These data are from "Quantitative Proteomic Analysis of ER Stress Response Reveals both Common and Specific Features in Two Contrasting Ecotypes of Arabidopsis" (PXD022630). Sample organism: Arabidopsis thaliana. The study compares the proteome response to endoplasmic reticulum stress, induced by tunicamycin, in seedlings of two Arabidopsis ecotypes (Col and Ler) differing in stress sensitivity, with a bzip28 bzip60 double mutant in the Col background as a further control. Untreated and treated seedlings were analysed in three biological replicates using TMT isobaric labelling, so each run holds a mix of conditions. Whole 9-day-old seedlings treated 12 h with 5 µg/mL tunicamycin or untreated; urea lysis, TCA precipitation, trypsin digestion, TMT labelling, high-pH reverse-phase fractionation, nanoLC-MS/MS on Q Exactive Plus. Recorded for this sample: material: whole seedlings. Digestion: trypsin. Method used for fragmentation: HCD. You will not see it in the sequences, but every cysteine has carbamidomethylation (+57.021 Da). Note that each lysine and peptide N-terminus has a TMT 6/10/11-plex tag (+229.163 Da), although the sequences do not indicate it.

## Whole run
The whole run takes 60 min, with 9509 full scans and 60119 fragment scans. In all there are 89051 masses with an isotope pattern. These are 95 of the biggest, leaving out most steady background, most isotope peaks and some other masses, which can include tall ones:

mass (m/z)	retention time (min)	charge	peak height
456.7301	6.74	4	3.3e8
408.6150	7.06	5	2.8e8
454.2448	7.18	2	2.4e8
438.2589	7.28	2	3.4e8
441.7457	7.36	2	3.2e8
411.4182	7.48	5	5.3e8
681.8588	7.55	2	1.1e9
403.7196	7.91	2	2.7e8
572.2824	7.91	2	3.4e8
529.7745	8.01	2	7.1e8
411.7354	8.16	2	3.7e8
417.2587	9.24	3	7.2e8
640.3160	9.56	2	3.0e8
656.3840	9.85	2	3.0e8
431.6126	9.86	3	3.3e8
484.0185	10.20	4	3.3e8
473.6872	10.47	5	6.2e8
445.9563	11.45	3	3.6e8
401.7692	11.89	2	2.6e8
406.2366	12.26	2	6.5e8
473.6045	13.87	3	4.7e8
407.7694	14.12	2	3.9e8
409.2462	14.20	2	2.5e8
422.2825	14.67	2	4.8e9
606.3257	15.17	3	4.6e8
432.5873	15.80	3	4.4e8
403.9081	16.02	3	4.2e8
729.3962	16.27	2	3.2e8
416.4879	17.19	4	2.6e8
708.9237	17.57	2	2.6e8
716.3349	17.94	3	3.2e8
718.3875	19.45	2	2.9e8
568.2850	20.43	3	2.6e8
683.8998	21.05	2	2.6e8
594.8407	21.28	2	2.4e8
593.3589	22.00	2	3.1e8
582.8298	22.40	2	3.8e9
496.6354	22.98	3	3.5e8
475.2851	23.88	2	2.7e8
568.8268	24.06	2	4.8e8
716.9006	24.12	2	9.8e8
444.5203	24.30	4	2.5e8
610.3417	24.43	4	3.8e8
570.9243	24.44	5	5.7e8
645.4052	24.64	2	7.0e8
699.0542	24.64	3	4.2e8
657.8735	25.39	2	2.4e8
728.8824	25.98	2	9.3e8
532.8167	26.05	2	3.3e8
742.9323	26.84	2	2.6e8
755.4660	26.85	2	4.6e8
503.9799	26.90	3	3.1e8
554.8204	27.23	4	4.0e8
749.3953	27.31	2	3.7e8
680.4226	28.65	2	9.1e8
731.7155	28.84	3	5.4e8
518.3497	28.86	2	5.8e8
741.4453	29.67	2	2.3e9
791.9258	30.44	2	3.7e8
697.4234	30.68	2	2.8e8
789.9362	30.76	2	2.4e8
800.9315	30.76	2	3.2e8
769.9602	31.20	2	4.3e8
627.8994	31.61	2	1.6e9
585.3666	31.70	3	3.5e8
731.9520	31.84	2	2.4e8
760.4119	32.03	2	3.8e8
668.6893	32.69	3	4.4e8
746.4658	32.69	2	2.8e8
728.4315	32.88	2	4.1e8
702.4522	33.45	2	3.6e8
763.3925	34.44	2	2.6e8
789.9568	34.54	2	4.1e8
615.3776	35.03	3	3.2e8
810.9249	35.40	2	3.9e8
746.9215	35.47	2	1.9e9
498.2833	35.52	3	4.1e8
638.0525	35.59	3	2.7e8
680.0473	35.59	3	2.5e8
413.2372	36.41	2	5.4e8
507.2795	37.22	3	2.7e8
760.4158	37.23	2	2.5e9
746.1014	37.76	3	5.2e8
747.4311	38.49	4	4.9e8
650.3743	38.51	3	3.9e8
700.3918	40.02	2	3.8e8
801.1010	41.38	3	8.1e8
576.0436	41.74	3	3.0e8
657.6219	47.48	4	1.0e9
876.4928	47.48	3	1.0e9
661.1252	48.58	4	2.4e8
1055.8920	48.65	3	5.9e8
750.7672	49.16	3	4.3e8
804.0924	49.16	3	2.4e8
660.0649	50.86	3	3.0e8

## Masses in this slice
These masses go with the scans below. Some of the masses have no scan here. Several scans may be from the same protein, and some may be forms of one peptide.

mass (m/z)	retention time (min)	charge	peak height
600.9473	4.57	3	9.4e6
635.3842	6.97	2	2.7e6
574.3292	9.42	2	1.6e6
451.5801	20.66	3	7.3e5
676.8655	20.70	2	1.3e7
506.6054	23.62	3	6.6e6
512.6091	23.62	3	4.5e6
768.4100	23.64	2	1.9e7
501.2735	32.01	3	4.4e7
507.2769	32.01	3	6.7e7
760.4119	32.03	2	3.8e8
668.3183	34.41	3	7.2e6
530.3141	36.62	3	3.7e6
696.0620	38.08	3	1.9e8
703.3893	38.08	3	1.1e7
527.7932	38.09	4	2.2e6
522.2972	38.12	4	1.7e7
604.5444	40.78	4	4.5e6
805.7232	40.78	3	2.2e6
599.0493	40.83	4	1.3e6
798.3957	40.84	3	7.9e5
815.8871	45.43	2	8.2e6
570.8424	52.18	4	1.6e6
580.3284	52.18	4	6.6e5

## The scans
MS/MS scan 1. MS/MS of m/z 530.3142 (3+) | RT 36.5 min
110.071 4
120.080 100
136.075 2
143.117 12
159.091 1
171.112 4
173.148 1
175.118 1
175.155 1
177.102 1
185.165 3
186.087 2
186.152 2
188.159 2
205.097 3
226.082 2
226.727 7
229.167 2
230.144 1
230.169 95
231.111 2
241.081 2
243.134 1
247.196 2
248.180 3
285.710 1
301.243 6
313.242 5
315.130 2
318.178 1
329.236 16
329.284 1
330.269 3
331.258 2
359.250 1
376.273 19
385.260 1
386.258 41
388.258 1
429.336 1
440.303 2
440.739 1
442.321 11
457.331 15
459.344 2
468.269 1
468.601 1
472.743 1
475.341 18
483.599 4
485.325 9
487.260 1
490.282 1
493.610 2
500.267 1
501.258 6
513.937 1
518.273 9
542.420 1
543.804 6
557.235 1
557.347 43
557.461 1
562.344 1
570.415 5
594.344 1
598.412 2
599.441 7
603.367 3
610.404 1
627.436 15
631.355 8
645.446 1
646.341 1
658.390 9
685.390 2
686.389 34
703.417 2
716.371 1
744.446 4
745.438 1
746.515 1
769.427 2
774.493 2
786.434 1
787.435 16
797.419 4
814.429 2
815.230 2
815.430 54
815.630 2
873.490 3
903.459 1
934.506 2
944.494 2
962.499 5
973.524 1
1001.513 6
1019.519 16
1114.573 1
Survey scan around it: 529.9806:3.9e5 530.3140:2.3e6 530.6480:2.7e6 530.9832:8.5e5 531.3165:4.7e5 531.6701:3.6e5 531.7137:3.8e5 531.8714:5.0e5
Suggested sequence: no reliable match

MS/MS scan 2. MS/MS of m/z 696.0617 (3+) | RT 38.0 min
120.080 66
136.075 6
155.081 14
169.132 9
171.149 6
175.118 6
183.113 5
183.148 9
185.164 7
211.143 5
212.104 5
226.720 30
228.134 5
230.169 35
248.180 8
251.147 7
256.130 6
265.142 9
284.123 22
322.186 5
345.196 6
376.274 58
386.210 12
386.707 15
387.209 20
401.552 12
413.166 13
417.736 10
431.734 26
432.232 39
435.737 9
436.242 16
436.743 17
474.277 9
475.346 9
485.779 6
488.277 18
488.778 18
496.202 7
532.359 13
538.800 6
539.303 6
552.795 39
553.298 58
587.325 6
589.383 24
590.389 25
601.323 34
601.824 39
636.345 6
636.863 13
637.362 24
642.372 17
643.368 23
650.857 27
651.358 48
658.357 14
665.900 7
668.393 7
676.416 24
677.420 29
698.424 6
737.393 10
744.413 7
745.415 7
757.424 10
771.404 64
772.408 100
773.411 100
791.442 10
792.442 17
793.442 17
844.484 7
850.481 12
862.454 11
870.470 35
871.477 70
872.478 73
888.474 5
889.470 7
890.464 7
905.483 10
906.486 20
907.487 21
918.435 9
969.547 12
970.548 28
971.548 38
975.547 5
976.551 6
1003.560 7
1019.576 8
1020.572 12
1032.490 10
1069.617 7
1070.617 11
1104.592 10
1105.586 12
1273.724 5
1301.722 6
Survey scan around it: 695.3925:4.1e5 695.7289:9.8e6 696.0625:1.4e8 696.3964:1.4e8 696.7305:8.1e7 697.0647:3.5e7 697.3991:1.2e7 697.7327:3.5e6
Suggested sequence: DSPLEVVVLNDSGGVK [confident, 99%]
Fragment assignments: 230.169 tag ion, 345.196 b1, 376.274 y1, 432.232 b2, 475.346 y2, 532.359 y3, 589.383 y4, 642.372 b4, 676.416 y5, 771.404 b5, 791.442 y6, 870.470 b6, 905.483 y7, 969.547 b7

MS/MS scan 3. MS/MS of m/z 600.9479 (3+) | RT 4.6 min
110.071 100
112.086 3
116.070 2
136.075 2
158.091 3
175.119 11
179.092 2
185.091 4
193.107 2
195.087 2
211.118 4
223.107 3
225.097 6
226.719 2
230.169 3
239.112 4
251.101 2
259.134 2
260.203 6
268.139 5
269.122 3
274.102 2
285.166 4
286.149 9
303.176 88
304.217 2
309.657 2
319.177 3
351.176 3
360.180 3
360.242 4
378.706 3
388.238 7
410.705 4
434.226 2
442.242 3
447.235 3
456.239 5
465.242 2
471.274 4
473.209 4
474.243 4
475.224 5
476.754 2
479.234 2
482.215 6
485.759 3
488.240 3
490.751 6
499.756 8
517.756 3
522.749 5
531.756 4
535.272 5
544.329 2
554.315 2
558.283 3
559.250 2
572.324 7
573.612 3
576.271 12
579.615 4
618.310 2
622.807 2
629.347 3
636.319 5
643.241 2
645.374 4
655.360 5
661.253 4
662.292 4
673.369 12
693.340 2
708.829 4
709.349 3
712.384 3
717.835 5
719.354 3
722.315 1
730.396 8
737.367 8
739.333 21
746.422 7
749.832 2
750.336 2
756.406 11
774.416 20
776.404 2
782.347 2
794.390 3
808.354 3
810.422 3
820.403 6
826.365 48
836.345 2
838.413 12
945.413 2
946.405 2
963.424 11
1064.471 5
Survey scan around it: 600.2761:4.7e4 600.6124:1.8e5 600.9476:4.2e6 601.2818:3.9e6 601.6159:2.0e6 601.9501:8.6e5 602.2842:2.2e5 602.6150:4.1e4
Suggested sequence: GTM[+15.9949]TTTHSYTGDQR [confident, 99%]
Fragment assignments: 110.071 imm. H, 112.086 imm. R-NH3, 136.075 imm. Y, 158.091 y1-NH3, 175.119 y1, 211.118 internal TH-CO, 223.107 internal SY-CO, 225.097 internal HS, 230.169 tag ion, 239.112 internal TH, 251.101 internal SY, 274.102 internal TGD, 285.166 y2-H2O, 286.149 y2-NH3, 303.176 y2, 360.242 a2, 388.238 b2, 471.274 b3-CH4SO, 473.209 y8-H2O^2, 475.224 y4, 479.234 b7-H2O^2, 482.215 y8^2, 488.240 b7^2, 522.749 b8-H2O^2, 531.756 b8^2, 535.272 b3, 559.250 y5-NH3, 572.324 b4-CH4SO, 576.271 y5, 579.615 prec-CH4SO^3, 618.310 b4-H2O, 636.319 b4, 673.369 b5-CH4SO, 719.354 b5-H2O, 737.367 b5, 739.333 y6, 749.832 b12^2, 750.336 b12^2 13C, 774.416 b6-CH4SO, 808.354 y7-H2O, 810.422 a6, 820.403 b6-H2O, 826.365 y7, 838.413 b6, 945.413 y8-H2O, 946.405 y8-NH3, 963.424 y8, 1064.471 y9

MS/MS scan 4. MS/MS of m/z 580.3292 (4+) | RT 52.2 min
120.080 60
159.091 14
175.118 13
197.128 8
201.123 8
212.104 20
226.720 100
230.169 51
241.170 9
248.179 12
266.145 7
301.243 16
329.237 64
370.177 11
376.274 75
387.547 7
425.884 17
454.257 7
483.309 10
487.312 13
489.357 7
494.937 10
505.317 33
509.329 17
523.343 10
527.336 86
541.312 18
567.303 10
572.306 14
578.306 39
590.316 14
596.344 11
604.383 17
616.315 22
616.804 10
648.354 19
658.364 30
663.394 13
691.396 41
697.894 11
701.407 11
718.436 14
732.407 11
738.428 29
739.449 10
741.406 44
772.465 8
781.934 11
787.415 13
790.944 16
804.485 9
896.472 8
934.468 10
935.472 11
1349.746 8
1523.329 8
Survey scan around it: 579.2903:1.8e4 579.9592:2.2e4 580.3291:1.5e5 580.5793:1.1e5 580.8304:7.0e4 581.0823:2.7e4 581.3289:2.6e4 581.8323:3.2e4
Suggested sequence: VPTPNVSVVDLVINVEK plus a calcium ion in place of two protons (+37.947 Da), site not determined [fairly confident, 90%]
Fragment assignments: 212.104 internal PN, 230.169 tag ion, 301.243 a1, 329.237 b1, 376.274 y1, 487.312 y2-H2O, 505.317 y2, 509.329 b3-H2O, 527.336 b3, 590.316 y8-NH3^2, 596.344 internal PNVSVV, 604.383 y3, 648.354 y9^2, 697.894 y10^2, 701.407 y4-NH3, 718.436 y4, 732.407 y11-H2O^2, 738.428 b5, 741.406 y11^2, 781.934 y12-H2O^2, 790.944 y12^2

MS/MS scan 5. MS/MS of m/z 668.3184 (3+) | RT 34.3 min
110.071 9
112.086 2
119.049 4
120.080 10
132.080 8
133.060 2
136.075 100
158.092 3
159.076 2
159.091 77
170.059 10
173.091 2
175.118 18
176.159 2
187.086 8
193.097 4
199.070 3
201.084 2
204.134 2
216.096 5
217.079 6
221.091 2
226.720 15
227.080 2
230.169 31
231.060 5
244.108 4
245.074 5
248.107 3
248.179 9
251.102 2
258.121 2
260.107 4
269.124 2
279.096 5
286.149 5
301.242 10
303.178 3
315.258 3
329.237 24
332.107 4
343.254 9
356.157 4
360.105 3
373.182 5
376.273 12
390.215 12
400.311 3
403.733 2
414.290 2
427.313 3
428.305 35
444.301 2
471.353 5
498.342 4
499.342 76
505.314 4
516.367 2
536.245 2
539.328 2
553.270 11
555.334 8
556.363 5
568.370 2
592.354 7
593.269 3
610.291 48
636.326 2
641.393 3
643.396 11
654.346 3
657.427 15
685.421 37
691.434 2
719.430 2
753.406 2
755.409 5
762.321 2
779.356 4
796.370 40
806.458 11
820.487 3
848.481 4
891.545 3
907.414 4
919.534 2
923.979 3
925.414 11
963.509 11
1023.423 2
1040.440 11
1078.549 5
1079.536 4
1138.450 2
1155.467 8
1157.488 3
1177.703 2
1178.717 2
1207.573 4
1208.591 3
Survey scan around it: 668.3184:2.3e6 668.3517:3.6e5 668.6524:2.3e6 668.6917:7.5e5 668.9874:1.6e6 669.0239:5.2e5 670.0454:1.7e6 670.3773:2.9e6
Suggested sequence: VVAWYDN[+0.9840]EWGYSQR [confident, 99%]
Fragment assignments: 112.086 imm. R-NH3, 136.075 imm. Y, 158.092 y1-NH3, 159.091 imm. W, 175.118 y1, 193.097 internal GY-CO, 216.096 internal SQ, 217.079 internal N[+0.9840]E-CO, 221.091 internal GY, 230.169 tag ion, 231.060 internal DN[+0.9840], 244.108 internal WG, 245.074 internal N[+0.9840]E, 251.102 internal YS, 258.121 internal AW, 279.096 internal YD, 286.149 y2-NH3, 301.242 a1, 303.178 y2, 329.237 b1, 360.105 internal DN[+0.9840]E, 373.182 y3-NH3, 400.311 a2, 428.305 b2, 499.342 b3, 536.245 y4-NH3, 553.270 y4, 593.269 y5-NH3, 610.291 y5, 657.427 a4, 685.421 b4, 796.370 y6, 820.487 a5, 848.481 b5, 925.414 y7, 963.509 b6, 1040.440 y8, 1155.467 y9, 1207.573 b8, 1208.591 b8 13C

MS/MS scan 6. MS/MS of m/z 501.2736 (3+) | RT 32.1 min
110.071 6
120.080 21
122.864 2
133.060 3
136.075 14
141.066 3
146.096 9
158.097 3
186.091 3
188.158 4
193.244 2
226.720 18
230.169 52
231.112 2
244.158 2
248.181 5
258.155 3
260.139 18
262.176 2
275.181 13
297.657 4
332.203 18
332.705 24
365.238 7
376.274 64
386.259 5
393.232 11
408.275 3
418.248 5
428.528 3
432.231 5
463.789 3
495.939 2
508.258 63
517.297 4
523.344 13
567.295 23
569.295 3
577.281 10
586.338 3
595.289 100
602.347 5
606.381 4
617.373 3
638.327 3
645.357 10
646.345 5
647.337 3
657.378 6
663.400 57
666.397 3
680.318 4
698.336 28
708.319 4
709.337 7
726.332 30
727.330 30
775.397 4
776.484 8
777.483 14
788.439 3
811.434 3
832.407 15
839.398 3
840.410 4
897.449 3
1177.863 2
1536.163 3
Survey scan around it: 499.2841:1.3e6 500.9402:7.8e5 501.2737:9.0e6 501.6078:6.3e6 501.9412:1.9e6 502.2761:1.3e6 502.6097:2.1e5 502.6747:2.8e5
Suggested sequence: YDSMLGT[-18.0106]FK [fairly confident, 90%]
Fragment assignments: 120.080 imm. F, 136.075 imm. Y, 141.066 internal GT[-18.0106], 230.169 tag ion, 231.112 internal T[-18.0106]F, 262.176 y2^2, 332.203 y4^2, 365.238 a1, 376.274 y1, 393.232 b1, 508.258 b2, 523.344 y2, 567.295 a3, 577.281 b3-H2O, 595.289 b3, 606.381 y3, 663.400 y4, 698.336 a4, 708.319 b4-H2O, 726.332 b4, 776.484 y5

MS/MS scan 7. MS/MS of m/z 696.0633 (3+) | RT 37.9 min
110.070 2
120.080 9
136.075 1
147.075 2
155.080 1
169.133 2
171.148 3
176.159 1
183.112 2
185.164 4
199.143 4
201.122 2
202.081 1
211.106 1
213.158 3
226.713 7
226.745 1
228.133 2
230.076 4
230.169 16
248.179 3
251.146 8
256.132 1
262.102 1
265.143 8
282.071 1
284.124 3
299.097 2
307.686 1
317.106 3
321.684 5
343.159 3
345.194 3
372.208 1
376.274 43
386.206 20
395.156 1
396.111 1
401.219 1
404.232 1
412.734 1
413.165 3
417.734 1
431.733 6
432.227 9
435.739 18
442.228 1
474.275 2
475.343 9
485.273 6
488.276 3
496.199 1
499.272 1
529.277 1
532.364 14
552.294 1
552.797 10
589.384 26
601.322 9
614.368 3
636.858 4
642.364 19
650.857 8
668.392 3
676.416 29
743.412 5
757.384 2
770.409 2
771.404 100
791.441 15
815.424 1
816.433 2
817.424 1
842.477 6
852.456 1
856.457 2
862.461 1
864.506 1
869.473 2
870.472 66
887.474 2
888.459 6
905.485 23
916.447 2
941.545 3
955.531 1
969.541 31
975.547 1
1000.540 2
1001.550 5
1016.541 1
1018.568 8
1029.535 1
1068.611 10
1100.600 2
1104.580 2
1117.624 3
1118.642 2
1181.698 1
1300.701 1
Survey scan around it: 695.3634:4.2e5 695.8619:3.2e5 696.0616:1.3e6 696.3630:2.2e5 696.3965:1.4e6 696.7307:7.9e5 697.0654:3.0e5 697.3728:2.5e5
The same precursor as scan 2 and at about the same time. Recurring here: that scan's b7, y1, y2, y3, y4, y5, y6 and y7.
Suggested sequence: DSPLEVVVLNDSGGVK [confident, 99%]
Fragment assignments: 171.148 internal VV-CO, 185.164 internal VL-CO, 199.143 internal VV, 202.081 internal SGG, 213.158 internal VL, 228.133 internal LN, 230.076 internal ND, 230.169 tag ion, 299.097 internal NDS-H2O, 317.106 internal NDS, 343.159 internal LND, 345.194 b1, 376.274 y1, 404.232 a2, 432.227 b2, 442.228 internal VLND, 475.343 y2, 529.277 b3, 532.364 y3, 589.384 y4, 614.368 a4, 642.364 b4, 676.416 y5, 743.412 a5, 771.404 b5, 791.441 y6, 842.477 a6, 852.456 b6-H2O, 870.472 b6, 887.474 y7-H2O, 888.459 y7-NH3, 905.485 y7, 941.545 a7, 969.541 b7, 1001.550 y8-NH3, 1018.568 y8, 1068.611 b8, 1100.600 y9-NH3, 1181.698 b9

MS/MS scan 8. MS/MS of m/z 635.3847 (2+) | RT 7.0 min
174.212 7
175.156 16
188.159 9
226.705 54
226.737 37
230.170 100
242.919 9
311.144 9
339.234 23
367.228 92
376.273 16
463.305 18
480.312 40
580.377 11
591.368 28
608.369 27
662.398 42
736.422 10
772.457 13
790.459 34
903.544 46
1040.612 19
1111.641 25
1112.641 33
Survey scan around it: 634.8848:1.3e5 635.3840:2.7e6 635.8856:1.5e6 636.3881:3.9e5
Suggested sequence: HIQAGASK [confident, 99%]
Fragment assignments: 230.170 tag ion, 339.234 a1, 367.228 b1, 376.273 y1, 463.305 y2, 480.312 b2, 580.377 a3, 591.368 y4, 608.369 b3, 662.398 y5, 736.422 b5, 772.457 y6-H2O, 790.459 y6, 903.544 y7

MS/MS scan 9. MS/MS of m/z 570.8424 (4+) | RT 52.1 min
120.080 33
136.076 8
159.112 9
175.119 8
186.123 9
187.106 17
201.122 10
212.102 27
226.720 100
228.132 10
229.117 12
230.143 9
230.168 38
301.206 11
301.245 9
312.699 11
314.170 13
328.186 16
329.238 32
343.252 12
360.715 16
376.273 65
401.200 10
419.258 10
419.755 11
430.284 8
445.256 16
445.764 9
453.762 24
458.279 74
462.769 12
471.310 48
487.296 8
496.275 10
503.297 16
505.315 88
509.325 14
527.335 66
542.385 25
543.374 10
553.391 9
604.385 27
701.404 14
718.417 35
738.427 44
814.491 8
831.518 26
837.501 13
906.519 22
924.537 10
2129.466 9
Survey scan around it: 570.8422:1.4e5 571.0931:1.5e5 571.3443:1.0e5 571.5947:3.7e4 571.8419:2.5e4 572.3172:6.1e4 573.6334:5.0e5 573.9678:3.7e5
Compared with scan 4, the neutral mass is about 37.95 Da lighter. Shared peaks include scan 4's b1, b3, b5, y1, y2 and y3.
Suggested sequence: VPTPNVSVVDLVINVEK [confident, 99%]
Fragment assignments: 159.112 internal VS-CO, 187.106 internal VS, 201.122 internal DL-CO, 212.102 internal PN, 228.132 internal IN, 229.117 internal DL, 230.168 tag ion, 301.245 a1, 314.170 internal VVD, 328.186 internal VDL, 329.238 b1, 376.273 y1, 401.200 internal SVVD, 487.296 y2-H2O, 505.315 y2, 509.325 b3-H2O, 527.335 b3, 604.385 y3, 701.404 y4-NH3, 718.417 y4, 738.427 b5, 814.491 y5-NH3, 831.518 y5, 837.501 b6, 906.519 b7-H2O, 924.537 b7

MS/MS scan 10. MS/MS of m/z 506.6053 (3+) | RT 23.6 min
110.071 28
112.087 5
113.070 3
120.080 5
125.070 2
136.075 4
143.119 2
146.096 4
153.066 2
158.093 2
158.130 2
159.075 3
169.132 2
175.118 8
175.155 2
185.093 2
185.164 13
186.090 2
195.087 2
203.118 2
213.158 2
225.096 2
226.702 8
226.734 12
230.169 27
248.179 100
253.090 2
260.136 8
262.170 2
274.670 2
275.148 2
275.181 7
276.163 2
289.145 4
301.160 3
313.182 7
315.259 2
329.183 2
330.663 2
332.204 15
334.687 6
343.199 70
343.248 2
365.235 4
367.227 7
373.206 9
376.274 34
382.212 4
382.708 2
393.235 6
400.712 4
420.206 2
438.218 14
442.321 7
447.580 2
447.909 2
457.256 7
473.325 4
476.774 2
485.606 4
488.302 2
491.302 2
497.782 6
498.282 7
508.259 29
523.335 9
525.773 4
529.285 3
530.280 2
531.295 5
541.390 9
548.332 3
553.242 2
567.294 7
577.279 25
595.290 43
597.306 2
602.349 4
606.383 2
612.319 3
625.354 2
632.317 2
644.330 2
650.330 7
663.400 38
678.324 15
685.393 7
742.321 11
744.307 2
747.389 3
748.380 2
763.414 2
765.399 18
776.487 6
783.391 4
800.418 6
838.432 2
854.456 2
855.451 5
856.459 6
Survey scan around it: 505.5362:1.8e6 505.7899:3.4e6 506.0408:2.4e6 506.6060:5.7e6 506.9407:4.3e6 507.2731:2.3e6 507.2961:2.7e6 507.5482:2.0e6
Relative to scan 6, this peptide measures about 16.00 Da heavier. Shared peaks include scan 6's b3, y1, y2, y2^2, y3, y4, y4^2 and y5. Moved by the same mass: that scan's b4 to 742.321.
Suggested sequence: YDSM[+15.9949]LGT[-18.0106]FK [fairly confident, 90%]
Fragment assignments: 120.080 imm. F, 136.075 imm. Y, 230.169 tag ion, 262.170 y2^2, 332.204 y4^2, 365.235 a1, 376.274 y1, 393.235 b1, 508.259 b2, 523.335 y2, 567.294 a3, 577.279 b3-H2O, 595.290 b3, 606.383 y3, 663.400 y4, 678.324 b4-CH4SO, 742.321 b4, 776.487 y5

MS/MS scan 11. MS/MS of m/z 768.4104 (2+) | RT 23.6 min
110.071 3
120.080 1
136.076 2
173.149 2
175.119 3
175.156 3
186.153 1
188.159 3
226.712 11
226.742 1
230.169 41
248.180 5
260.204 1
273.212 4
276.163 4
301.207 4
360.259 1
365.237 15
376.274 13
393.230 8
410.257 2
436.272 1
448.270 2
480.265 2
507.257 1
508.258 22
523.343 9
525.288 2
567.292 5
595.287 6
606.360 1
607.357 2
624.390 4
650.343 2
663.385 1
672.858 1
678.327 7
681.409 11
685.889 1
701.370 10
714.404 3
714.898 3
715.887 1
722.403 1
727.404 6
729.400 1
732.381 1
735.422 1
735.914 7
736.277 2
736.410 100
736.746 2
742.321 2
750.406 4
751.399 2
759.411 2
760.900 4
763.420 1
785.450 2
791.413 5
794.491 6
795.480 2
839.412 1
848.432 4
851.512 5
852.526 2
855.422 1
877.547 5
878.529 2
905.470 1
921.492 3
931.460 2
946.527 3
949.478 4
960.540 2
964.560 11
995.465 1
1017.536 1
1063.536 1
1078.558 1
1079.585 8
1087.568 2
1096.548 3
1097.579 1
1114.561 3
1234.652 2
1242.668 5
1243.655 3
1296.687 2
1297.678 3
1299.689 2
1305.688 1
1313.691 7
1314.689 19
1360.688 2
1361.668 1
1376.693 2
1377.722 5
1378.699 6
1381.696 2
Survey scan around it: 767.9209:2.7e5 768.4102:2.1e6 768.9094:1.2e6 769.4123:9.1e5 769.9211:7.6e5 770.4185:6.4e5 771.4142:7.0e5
Relative to scan 10, the neutral mass is about 18.01 Da heavier. Recurring here: scan 10's b1, b2, b3, b4, y1 and y2. Moved by the same mass: that scan's y3 to 624.390, y4 to 681.409, y5 to 794.491.
Suggested sequence: YDSM[+15.9949]LGTFK [confident, 99%]
Fragment assignments: 120.080 imm. F, 136.076 imm. Y, 230.169 tag ion, 365.237 a1, 376.274 y1, 393.230 b1, 480.265 a2, 508.258 b2, 523.343 y2, 567.292 a3, 595.287 b3, 607.357 y3-NH3, 624.390 y3, 663.385 y4-H2O, 678.327 b4-CH4SO, 681.409 y4, 736.410 prec-CH4SO^2, 742.321 b4, 759.411 prec-H2O^2, 791.413 b5-CH4SO, 794.491 y5, 848.432 b6-CH4SO, 855.422 b5, 949.478 b7-CH4SO, 964.560 y7-CH4SO, 995.465 b7-H2O, 1079.585 y8-CH4SO, 1096.548 b8-CH4SO
Likely also present: AFASGSPIIGETR (2+, m/z 767.92): 175.119 y1, 276.163 y2, 448.270 b2, 785.450 y7, 960.540 b8, 1087.568 y11, 1234.652 y12

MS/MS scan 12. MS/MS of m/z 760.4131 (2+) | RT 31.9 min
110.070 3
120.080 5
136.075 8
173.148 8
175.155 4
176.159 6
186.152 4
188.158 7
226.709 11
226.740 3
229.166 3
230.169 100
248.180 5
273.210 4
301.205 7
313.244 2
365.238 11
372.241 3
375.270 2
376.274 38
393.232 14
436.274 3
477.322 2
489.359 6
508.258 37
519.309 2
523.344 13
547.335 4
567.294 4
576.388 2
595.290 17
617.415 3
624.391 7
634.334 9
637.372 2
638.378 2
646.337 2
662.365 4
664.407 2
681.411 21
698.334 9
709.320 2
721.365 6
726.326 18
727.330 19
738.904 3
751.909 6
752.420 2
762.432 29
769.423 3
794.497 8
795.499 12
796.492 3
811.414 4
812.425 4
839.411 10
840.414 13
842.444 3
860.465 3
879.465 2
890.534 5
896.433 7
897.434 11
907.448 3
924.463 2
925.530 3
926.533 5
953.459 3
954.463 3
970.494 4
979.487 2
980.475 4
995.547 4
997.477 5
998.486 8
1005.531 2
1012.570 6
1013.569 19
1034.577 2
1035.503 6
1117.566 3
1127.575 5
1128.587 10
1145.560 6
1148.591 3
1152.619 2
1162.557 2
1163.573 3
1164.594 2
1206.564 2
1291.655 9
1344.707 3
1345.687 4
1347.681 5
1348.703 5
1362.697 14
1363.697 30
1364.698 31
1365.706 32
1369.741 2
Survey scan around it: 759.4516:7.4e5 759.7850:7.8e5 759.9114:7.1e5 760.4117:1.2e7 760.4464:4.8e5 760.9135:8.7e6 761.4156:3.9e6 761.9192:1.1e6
Against scan 11, this peptide measures about 15.99 Da lighter. Shared peaks include scan 11's b1, b2, b3, y1, y2, y3, y4 and y5. Shifted by that mass: scan 11's b4 to 726.326, b5 to 839.411.
Suggested sequence: YDSMLGTFK [confident, 99%]
Fragment assignments: 120.080 imm. F, 136.075 imm. Y, 230.169 tag ion, 365.238 a1, 376.274 y1, 393.232 b1, 508.258 b2, 523.344 y2, 567.294 a3, 595.290 b3, 624.391 y3, 681.411 y4, 698.334 a4, 726.326 b4, 751.909 prec-NH3^2, 752.420 prec-NH3^2 13C, 794.497 y5, 811.414 a5, 839.411 b5, 896.433 b6, 925.530 y6, 979.487 b7-H2O, 995.547 y7-NH3, 997.477 b7, 1012.570 y7, 1127.575 y8

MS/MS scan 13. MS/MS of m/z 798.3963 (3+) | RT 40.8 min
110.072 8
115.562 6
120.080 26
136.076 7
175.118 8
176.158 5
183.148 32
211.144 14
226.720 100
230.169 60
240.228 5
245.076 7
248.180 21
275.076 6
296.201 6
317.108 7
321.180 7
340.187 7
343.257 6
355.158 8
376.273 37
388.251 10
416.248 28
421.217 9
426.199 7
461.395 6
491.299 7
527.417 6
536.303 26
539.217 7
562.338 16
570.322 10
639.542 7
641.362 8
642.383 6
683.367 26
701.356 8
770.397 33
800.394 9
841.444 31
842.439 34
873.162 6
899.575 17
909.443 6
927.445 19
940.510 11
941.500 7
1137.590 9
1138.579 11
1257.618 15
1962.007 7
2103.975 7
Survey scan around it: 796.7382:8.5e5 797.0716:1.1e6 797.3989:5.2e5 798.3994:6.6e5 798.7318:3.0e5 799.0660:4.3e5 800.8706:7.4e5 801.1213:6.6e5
Suggested sequence: WPGAEAVGSGDPLEDFCK [confident, 99%]
Fragment assignments: 120.080 imm. F, 230.169 tag ion, 317.108 internal GSGD, 340.187 internal PLE, 355.158 internal PGAE, 376.273 y1, 388.251 a1, 416.248 b1, 426.199 internal PGAEA, 536.303 y2, 570.322 b3, 641.362 b4, 683.367 y3, 770.397 b5, 841.444 b6, 842.439 b6 13C, 909.443 y5-H2O, 927.445 y5, 940.510 b7, 941.500 b7 13C, 1137.590 y7, 1138.579 y7 13C

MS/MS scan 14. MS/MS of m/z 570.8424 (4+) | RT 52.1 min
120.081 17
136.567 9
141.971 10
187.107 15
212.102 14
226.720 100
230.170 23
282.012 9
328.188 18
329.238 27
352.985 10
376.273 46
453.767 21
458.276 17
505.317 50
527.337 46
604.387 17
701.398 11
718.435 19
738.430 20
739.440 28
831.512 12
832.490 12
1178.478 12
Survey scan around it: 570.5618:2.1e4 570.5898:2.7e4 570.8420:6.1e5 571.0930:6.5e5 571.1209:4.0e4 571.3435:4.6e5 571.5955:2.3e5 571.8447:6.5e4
The same precursor as scan 9 and at about the same time. The peaks in common include scan 9's b1, b3, b5, y1, y2, y3 and y5.
Suggested sequence: VPTPNVSVVDLVINVEK [confident, 99%]
Fragment assignments: 187.107 internal VS, 212.102 internal PN, 230.170 tag ion, 328.188 internal VDL, 329.238 b1, 376.273 y1, 505.317 y2, 527.337 b3, 604.387 y3, 701.398 y4-NH3, 718.435 y4, 738.430 b5, 831.512 y5

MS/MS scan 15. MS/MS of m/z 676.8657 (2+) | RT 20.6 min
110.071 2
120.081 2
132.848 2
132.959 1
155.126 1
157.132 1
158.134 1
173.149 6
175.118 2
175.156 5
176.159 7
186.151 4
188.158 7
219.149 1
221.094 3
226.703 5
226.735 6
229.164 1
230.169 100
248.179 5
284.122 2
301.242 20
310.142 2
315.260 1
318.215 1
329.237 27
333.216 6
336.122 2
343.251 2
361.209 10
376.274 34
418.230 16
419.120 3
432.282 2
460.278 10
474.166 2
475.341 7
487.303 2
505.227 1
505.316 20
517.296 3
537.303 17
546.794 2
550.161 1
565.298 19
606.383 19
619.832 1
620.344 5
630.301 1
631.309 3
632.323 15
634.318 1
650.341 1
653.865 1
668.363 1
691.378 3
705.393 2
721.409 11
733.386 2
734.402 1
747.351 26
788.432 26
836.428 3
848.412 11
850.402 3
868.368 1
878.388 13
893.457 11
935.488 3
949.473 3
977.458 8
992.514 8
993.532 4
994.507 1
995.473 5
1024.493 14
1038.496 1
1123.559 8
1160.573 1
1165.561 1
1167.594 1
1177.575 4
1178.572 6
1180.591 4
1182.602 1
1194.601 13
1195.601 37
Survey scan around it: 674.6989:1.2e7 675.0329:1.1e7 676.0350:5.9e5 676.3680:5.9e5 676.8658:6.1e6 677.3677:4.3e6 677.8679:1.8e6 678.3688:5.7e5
Suggested sequence: VMGDDMVK [confident, 99%]
Fragment assignments: 230.169 tag ion, 301.242 a1, 329.237 b1, 361.209 y4^2, 376.274 y1, 419.120 internal MGDD, 432.282 a2, 460.278 b2, 475.341 y2, 517.296 b3, 606.383 y3, 632.323 b4, 721.409 y4, 747.351 b5, 836.428 y5, 850.402 a6, 878.388 b6, 893.457 y6, 949.473 a7, 977.458 b7, 1024.493 y7

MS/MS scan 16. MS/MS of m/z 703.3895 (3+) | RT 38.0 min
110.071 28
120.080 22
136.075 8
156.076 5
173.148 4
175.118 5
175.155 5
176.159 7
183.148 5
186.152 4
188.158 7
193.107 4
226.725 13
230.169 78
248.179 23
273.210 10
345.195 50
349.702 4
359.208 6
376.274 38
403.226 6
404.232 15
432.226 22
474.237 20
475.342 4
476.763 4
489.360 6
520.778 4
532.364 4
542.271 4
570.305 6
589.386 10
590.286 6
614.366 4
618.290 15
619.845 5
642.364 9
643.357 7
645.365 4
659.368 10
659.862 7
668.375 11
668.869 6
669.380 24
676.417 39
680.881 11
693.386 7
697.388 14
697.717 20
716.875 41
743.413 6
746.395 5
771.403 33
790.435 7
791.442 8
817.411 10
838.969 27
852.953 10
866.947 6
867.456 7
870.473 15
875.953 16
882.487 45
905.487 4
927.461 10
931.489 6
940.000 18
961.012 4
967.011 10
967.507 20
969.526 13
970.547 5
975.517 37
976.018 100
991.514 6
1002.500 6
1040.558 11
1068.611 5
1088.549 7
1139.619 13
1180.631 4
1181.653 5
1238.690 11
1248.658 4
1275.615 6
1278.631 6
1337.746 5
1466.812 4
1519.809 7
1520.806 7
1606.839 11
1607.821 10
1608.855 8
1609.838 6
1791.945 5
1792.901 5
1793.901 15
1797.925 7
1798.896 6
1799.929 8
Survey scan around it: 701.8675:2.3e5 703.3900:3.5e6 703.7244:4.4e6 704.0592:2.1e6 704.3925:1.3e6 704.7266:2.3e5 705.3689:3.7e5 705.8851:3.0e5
Relative to scan 7, the neutral mass is about 21.98 Da heavier. Recurring here: that scan's b6, b7, b8, y1, y2, y3, y4 and y5. Shifted by that mass: scan 7's y7 to 927.461, y8 to 1040.558.
Suggested sequence: DSPLEVVVLNDSGGVK with a sodium ion in place of a proton (+21.982 Da) (unlocalised) [fairly confident, 90%]
Fragment assignments: 230.169 tag ion, 345.195 b1, 376.274 y1, 404.232 a2, 432.226 b2, 475.342 y2, 520.778 y8^2, 532.364 y3, 570.305 y9^2, 589.386 y4, 614.366 a4, 619.845 y10^2, 642.364 b4, 643.357 b4 13C, 669.380 y11^2, 676.417 y5, 697.388 prec-H2O^3, 697.717 prec-NH3^3, 743.413 a5, 771.403 b5, 790.435 y13^2, 838.969 y14^2, 870.473 b6, 882.487 y15^2, 927.461 y7, 969.526 b7, 1040.558 y8, 1068.611 b8, 1139.619 y9, 1238.690 y10, 1337.746 y11, 1466.812 y12

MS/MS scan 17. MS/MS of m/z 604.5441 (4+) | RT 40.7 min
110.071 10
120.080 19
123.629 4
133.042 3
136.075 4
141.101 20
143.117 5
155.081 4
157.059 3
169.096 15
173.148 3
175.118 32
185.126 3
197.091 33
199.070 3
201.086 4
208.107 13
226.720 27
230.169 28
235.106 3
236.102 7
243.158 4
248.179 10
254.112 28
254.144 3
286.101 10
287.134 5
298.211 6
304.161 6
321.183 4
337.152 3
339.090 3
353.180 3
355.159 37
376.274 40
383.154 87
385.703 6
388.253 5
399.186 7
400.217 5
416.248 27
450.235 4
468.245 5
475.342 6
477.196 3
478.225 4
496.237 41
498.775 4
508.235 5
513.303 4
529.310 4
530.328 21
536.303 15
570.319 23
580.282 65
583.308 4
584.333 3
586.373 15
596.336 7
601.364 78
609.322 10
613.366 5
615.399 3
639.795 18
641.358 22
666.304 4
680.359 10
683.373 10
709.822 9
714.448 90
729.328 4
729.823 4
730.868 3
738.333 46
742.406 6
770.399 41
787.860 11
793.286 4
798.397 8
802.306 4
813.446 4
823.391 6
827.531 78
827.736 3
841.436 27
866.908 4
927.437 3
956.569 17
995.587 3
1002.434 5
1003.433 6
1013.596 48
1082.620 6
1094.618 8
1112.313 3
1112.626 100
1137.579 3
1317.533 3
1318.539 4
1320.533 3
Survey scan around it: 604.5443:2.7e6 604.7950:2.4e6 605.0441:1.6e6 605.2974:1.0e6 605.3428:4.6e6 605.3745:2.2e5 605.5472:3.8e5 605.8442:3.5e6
Relative to scan 13, the neutral mass is about 21.98 Da heavier. Shared peaks include that scan's b4, b5, b6, y1, y2, y3, y5 and y7.
Suggested sequence: WPGAEAVGSGDPLEDFCK, carrying a sodium ion in place of a proton (+21.982 Da) at an undetermined site [fairly confident, 90%]
Fragment assignments: 120.080 imm. F, 133.042 imm. C(cam), 230.169 tag ion, 339.090 internal GSGD[+21.9819], 355.159 internal PGAE, 376.274 y1, 388.253 a1, 416.248 b1, 477.196 internal D[+21.9819]PLE, 513.303 b2, 536.303 y2, 570.319 b3, 613.366 a4, 641.358 b4, 666.304 y9^2, 683.373 y3, 709.822 y10^2, 729.328 y11-H2O^2, 729.823 y11-NH3^2, 738.333 y11^2, 742.406 a5, 770.399 b5, 787.860 y12^2, 798.397 y4, 813.446 a6, 823.391 y13^2, 841.436 b6, 927.437 y5, 1137.579 y7

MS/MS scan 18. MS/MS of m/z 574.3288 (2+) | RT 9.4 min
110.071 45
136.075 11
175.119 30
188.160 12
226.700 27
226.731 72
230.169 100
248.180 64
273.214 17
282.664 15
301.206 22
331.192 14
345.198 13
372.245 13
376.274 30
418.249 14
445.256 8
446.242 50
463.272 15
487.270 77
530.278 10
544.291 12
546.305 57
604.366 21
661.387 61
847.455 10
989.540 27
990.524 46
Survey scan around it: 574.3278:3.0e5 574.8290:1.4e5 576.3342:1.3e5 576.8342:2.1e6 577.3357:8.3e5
Suggested sequence: AAN[+0.9840]GPMK [confident, 99%]
Fragment assignments: 230.169 tag ion, 273.214 a1, 301.206 b1, 372.245 b2, 376.274 y1, 487.270 b3, 544.291 b4, 604.366 y3, 661.387 y4, 847.455 y6

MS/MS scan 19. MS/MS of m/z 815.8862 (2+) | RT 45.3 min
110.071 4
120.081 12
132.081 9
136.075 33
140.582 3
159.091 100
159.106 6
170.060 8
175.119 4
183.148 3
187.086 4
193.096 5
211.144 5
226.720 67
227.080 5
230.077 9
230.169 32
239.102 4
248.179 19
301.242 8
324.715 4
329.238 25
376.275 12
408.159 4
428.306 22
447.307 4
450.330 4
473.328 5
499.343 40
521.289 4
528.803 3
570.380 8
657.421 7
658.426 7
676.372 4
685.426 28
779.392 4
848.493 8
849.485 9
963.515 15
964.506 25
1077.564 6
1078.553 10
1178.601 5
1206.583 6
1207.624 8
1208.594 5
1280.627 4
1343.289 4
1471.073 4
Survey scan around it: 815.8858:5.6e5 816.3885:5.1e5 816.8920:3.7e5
Against scan 5, this peptide measures about 372.18 Da lighter. Recurring here: scan 5's b1, b2, b3, b4, b5 and b6.
Suggested sequence: VVAWYDNEWGY [confident, 99%]
Fragment assignments: 136.075 imm. Y, 159.091 imm. W, 230.077 internal DN, 230.169 tag ion, 239.102 y2, 301.242 a1, 329.238 b1, 428.306 b2, 499.343 b3, 657.421 a4, 685.426 b4, 848.493 b5, 849.485 b5 13C, 963.515 b6, 1077.564 b7, 1178.601 a8, 1206.583 b8

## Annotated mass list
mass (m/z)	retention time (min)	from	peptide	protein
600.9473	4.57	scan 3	GTM[+15.9949]TTTHSYTGDQR	GAPB (or a close relative)
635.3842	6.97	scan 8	HIQAGASK	GAPB
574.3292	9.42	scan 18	AAN[+0.9840]GPMK	GAPB
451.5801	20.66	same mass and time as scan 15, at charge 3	VMGDDMVK	GAPB (or a close relative)
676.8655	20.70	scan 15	VMGDDMVK	GAPB (or a close relative)
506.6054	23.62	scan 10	YDSM[+15.9949]LGT[-18.0106]FK	GAPB
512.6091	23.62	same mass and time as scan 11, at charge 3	YDSM[+15.9949]LGTFK	GAPB
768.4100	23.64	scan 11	YDSM[+15.9949]LGTFK	GAPB
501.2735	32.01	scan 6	YDSMLGT[-18.0106]FK	GAPB
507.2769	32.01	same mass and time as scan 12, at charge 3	YDSMLGTFK	GAPB
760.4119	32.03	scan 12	YDSMLGTFK	GAPB
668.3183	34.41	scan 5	VVAWYDN[+0.9840]EWGYSQR	GAPB
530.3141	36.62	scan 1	unknown	-
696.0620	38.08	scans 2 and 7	DSPLEVVVLNDSGGVK	GAPB
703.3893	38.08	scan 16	DSPLEVVVLNDSGGVK with a sodium ion in place of a proton (+21.982 Da) (unlocalised)	GAPB
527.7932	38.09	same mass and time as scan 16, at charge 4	DSPLEVVVLNDSGGVK, carrying a sodium ion in place of a proton (+21.982 Da) at an undetermined site	GAPB
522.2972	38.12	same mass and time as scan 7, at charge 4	DSPLEVVVLNDSGGVK	GAPB
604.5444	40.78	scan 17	WPGAEAVGSGDPLEDFCK with a sodium ion in place of a proton (+21.982 Da) (unlocalised)	GAPB
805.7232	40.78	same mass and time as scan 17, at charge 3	WPGAEAVGSGDPLEDFCK plus a sodium ion in place of a proton (+21.982 Da), site not determined	GAPB
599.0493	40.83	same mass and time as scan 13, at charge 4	WPGAEAVGSGDPLEDFCK	GAPB
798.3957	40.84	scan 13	WPGAEAVGSGDPLEDFCK	GAPB
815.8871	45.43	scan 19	VVAWYDNEWGY	GAPB
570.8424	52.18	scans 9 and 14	VPTPNVSVVDLVINVEK	GAPB
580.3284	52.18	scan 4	VPTPNVSVVDLVINVEK, carrying a calcium ion in place of two protons (+37.947 Da) at an undetermined site	GAPB

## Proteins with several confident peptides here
- Scans 2, 3, 4, 5, 6, 7, 8, 9, 10, 11, 12, 13, 14, 15, 16, 17, 18 and 19: 10 peptides of Glyceraldehyde-3-phosphate dehydrogenase GAPB, chloroplastic (GAPB, P25857). These scans cover residues 105-120, 128-136, 191-198, 256-269, 317-333, 348-354, 385-406 and 418-435 of its 447 residues. 2 of the peptides could also come from a close relative.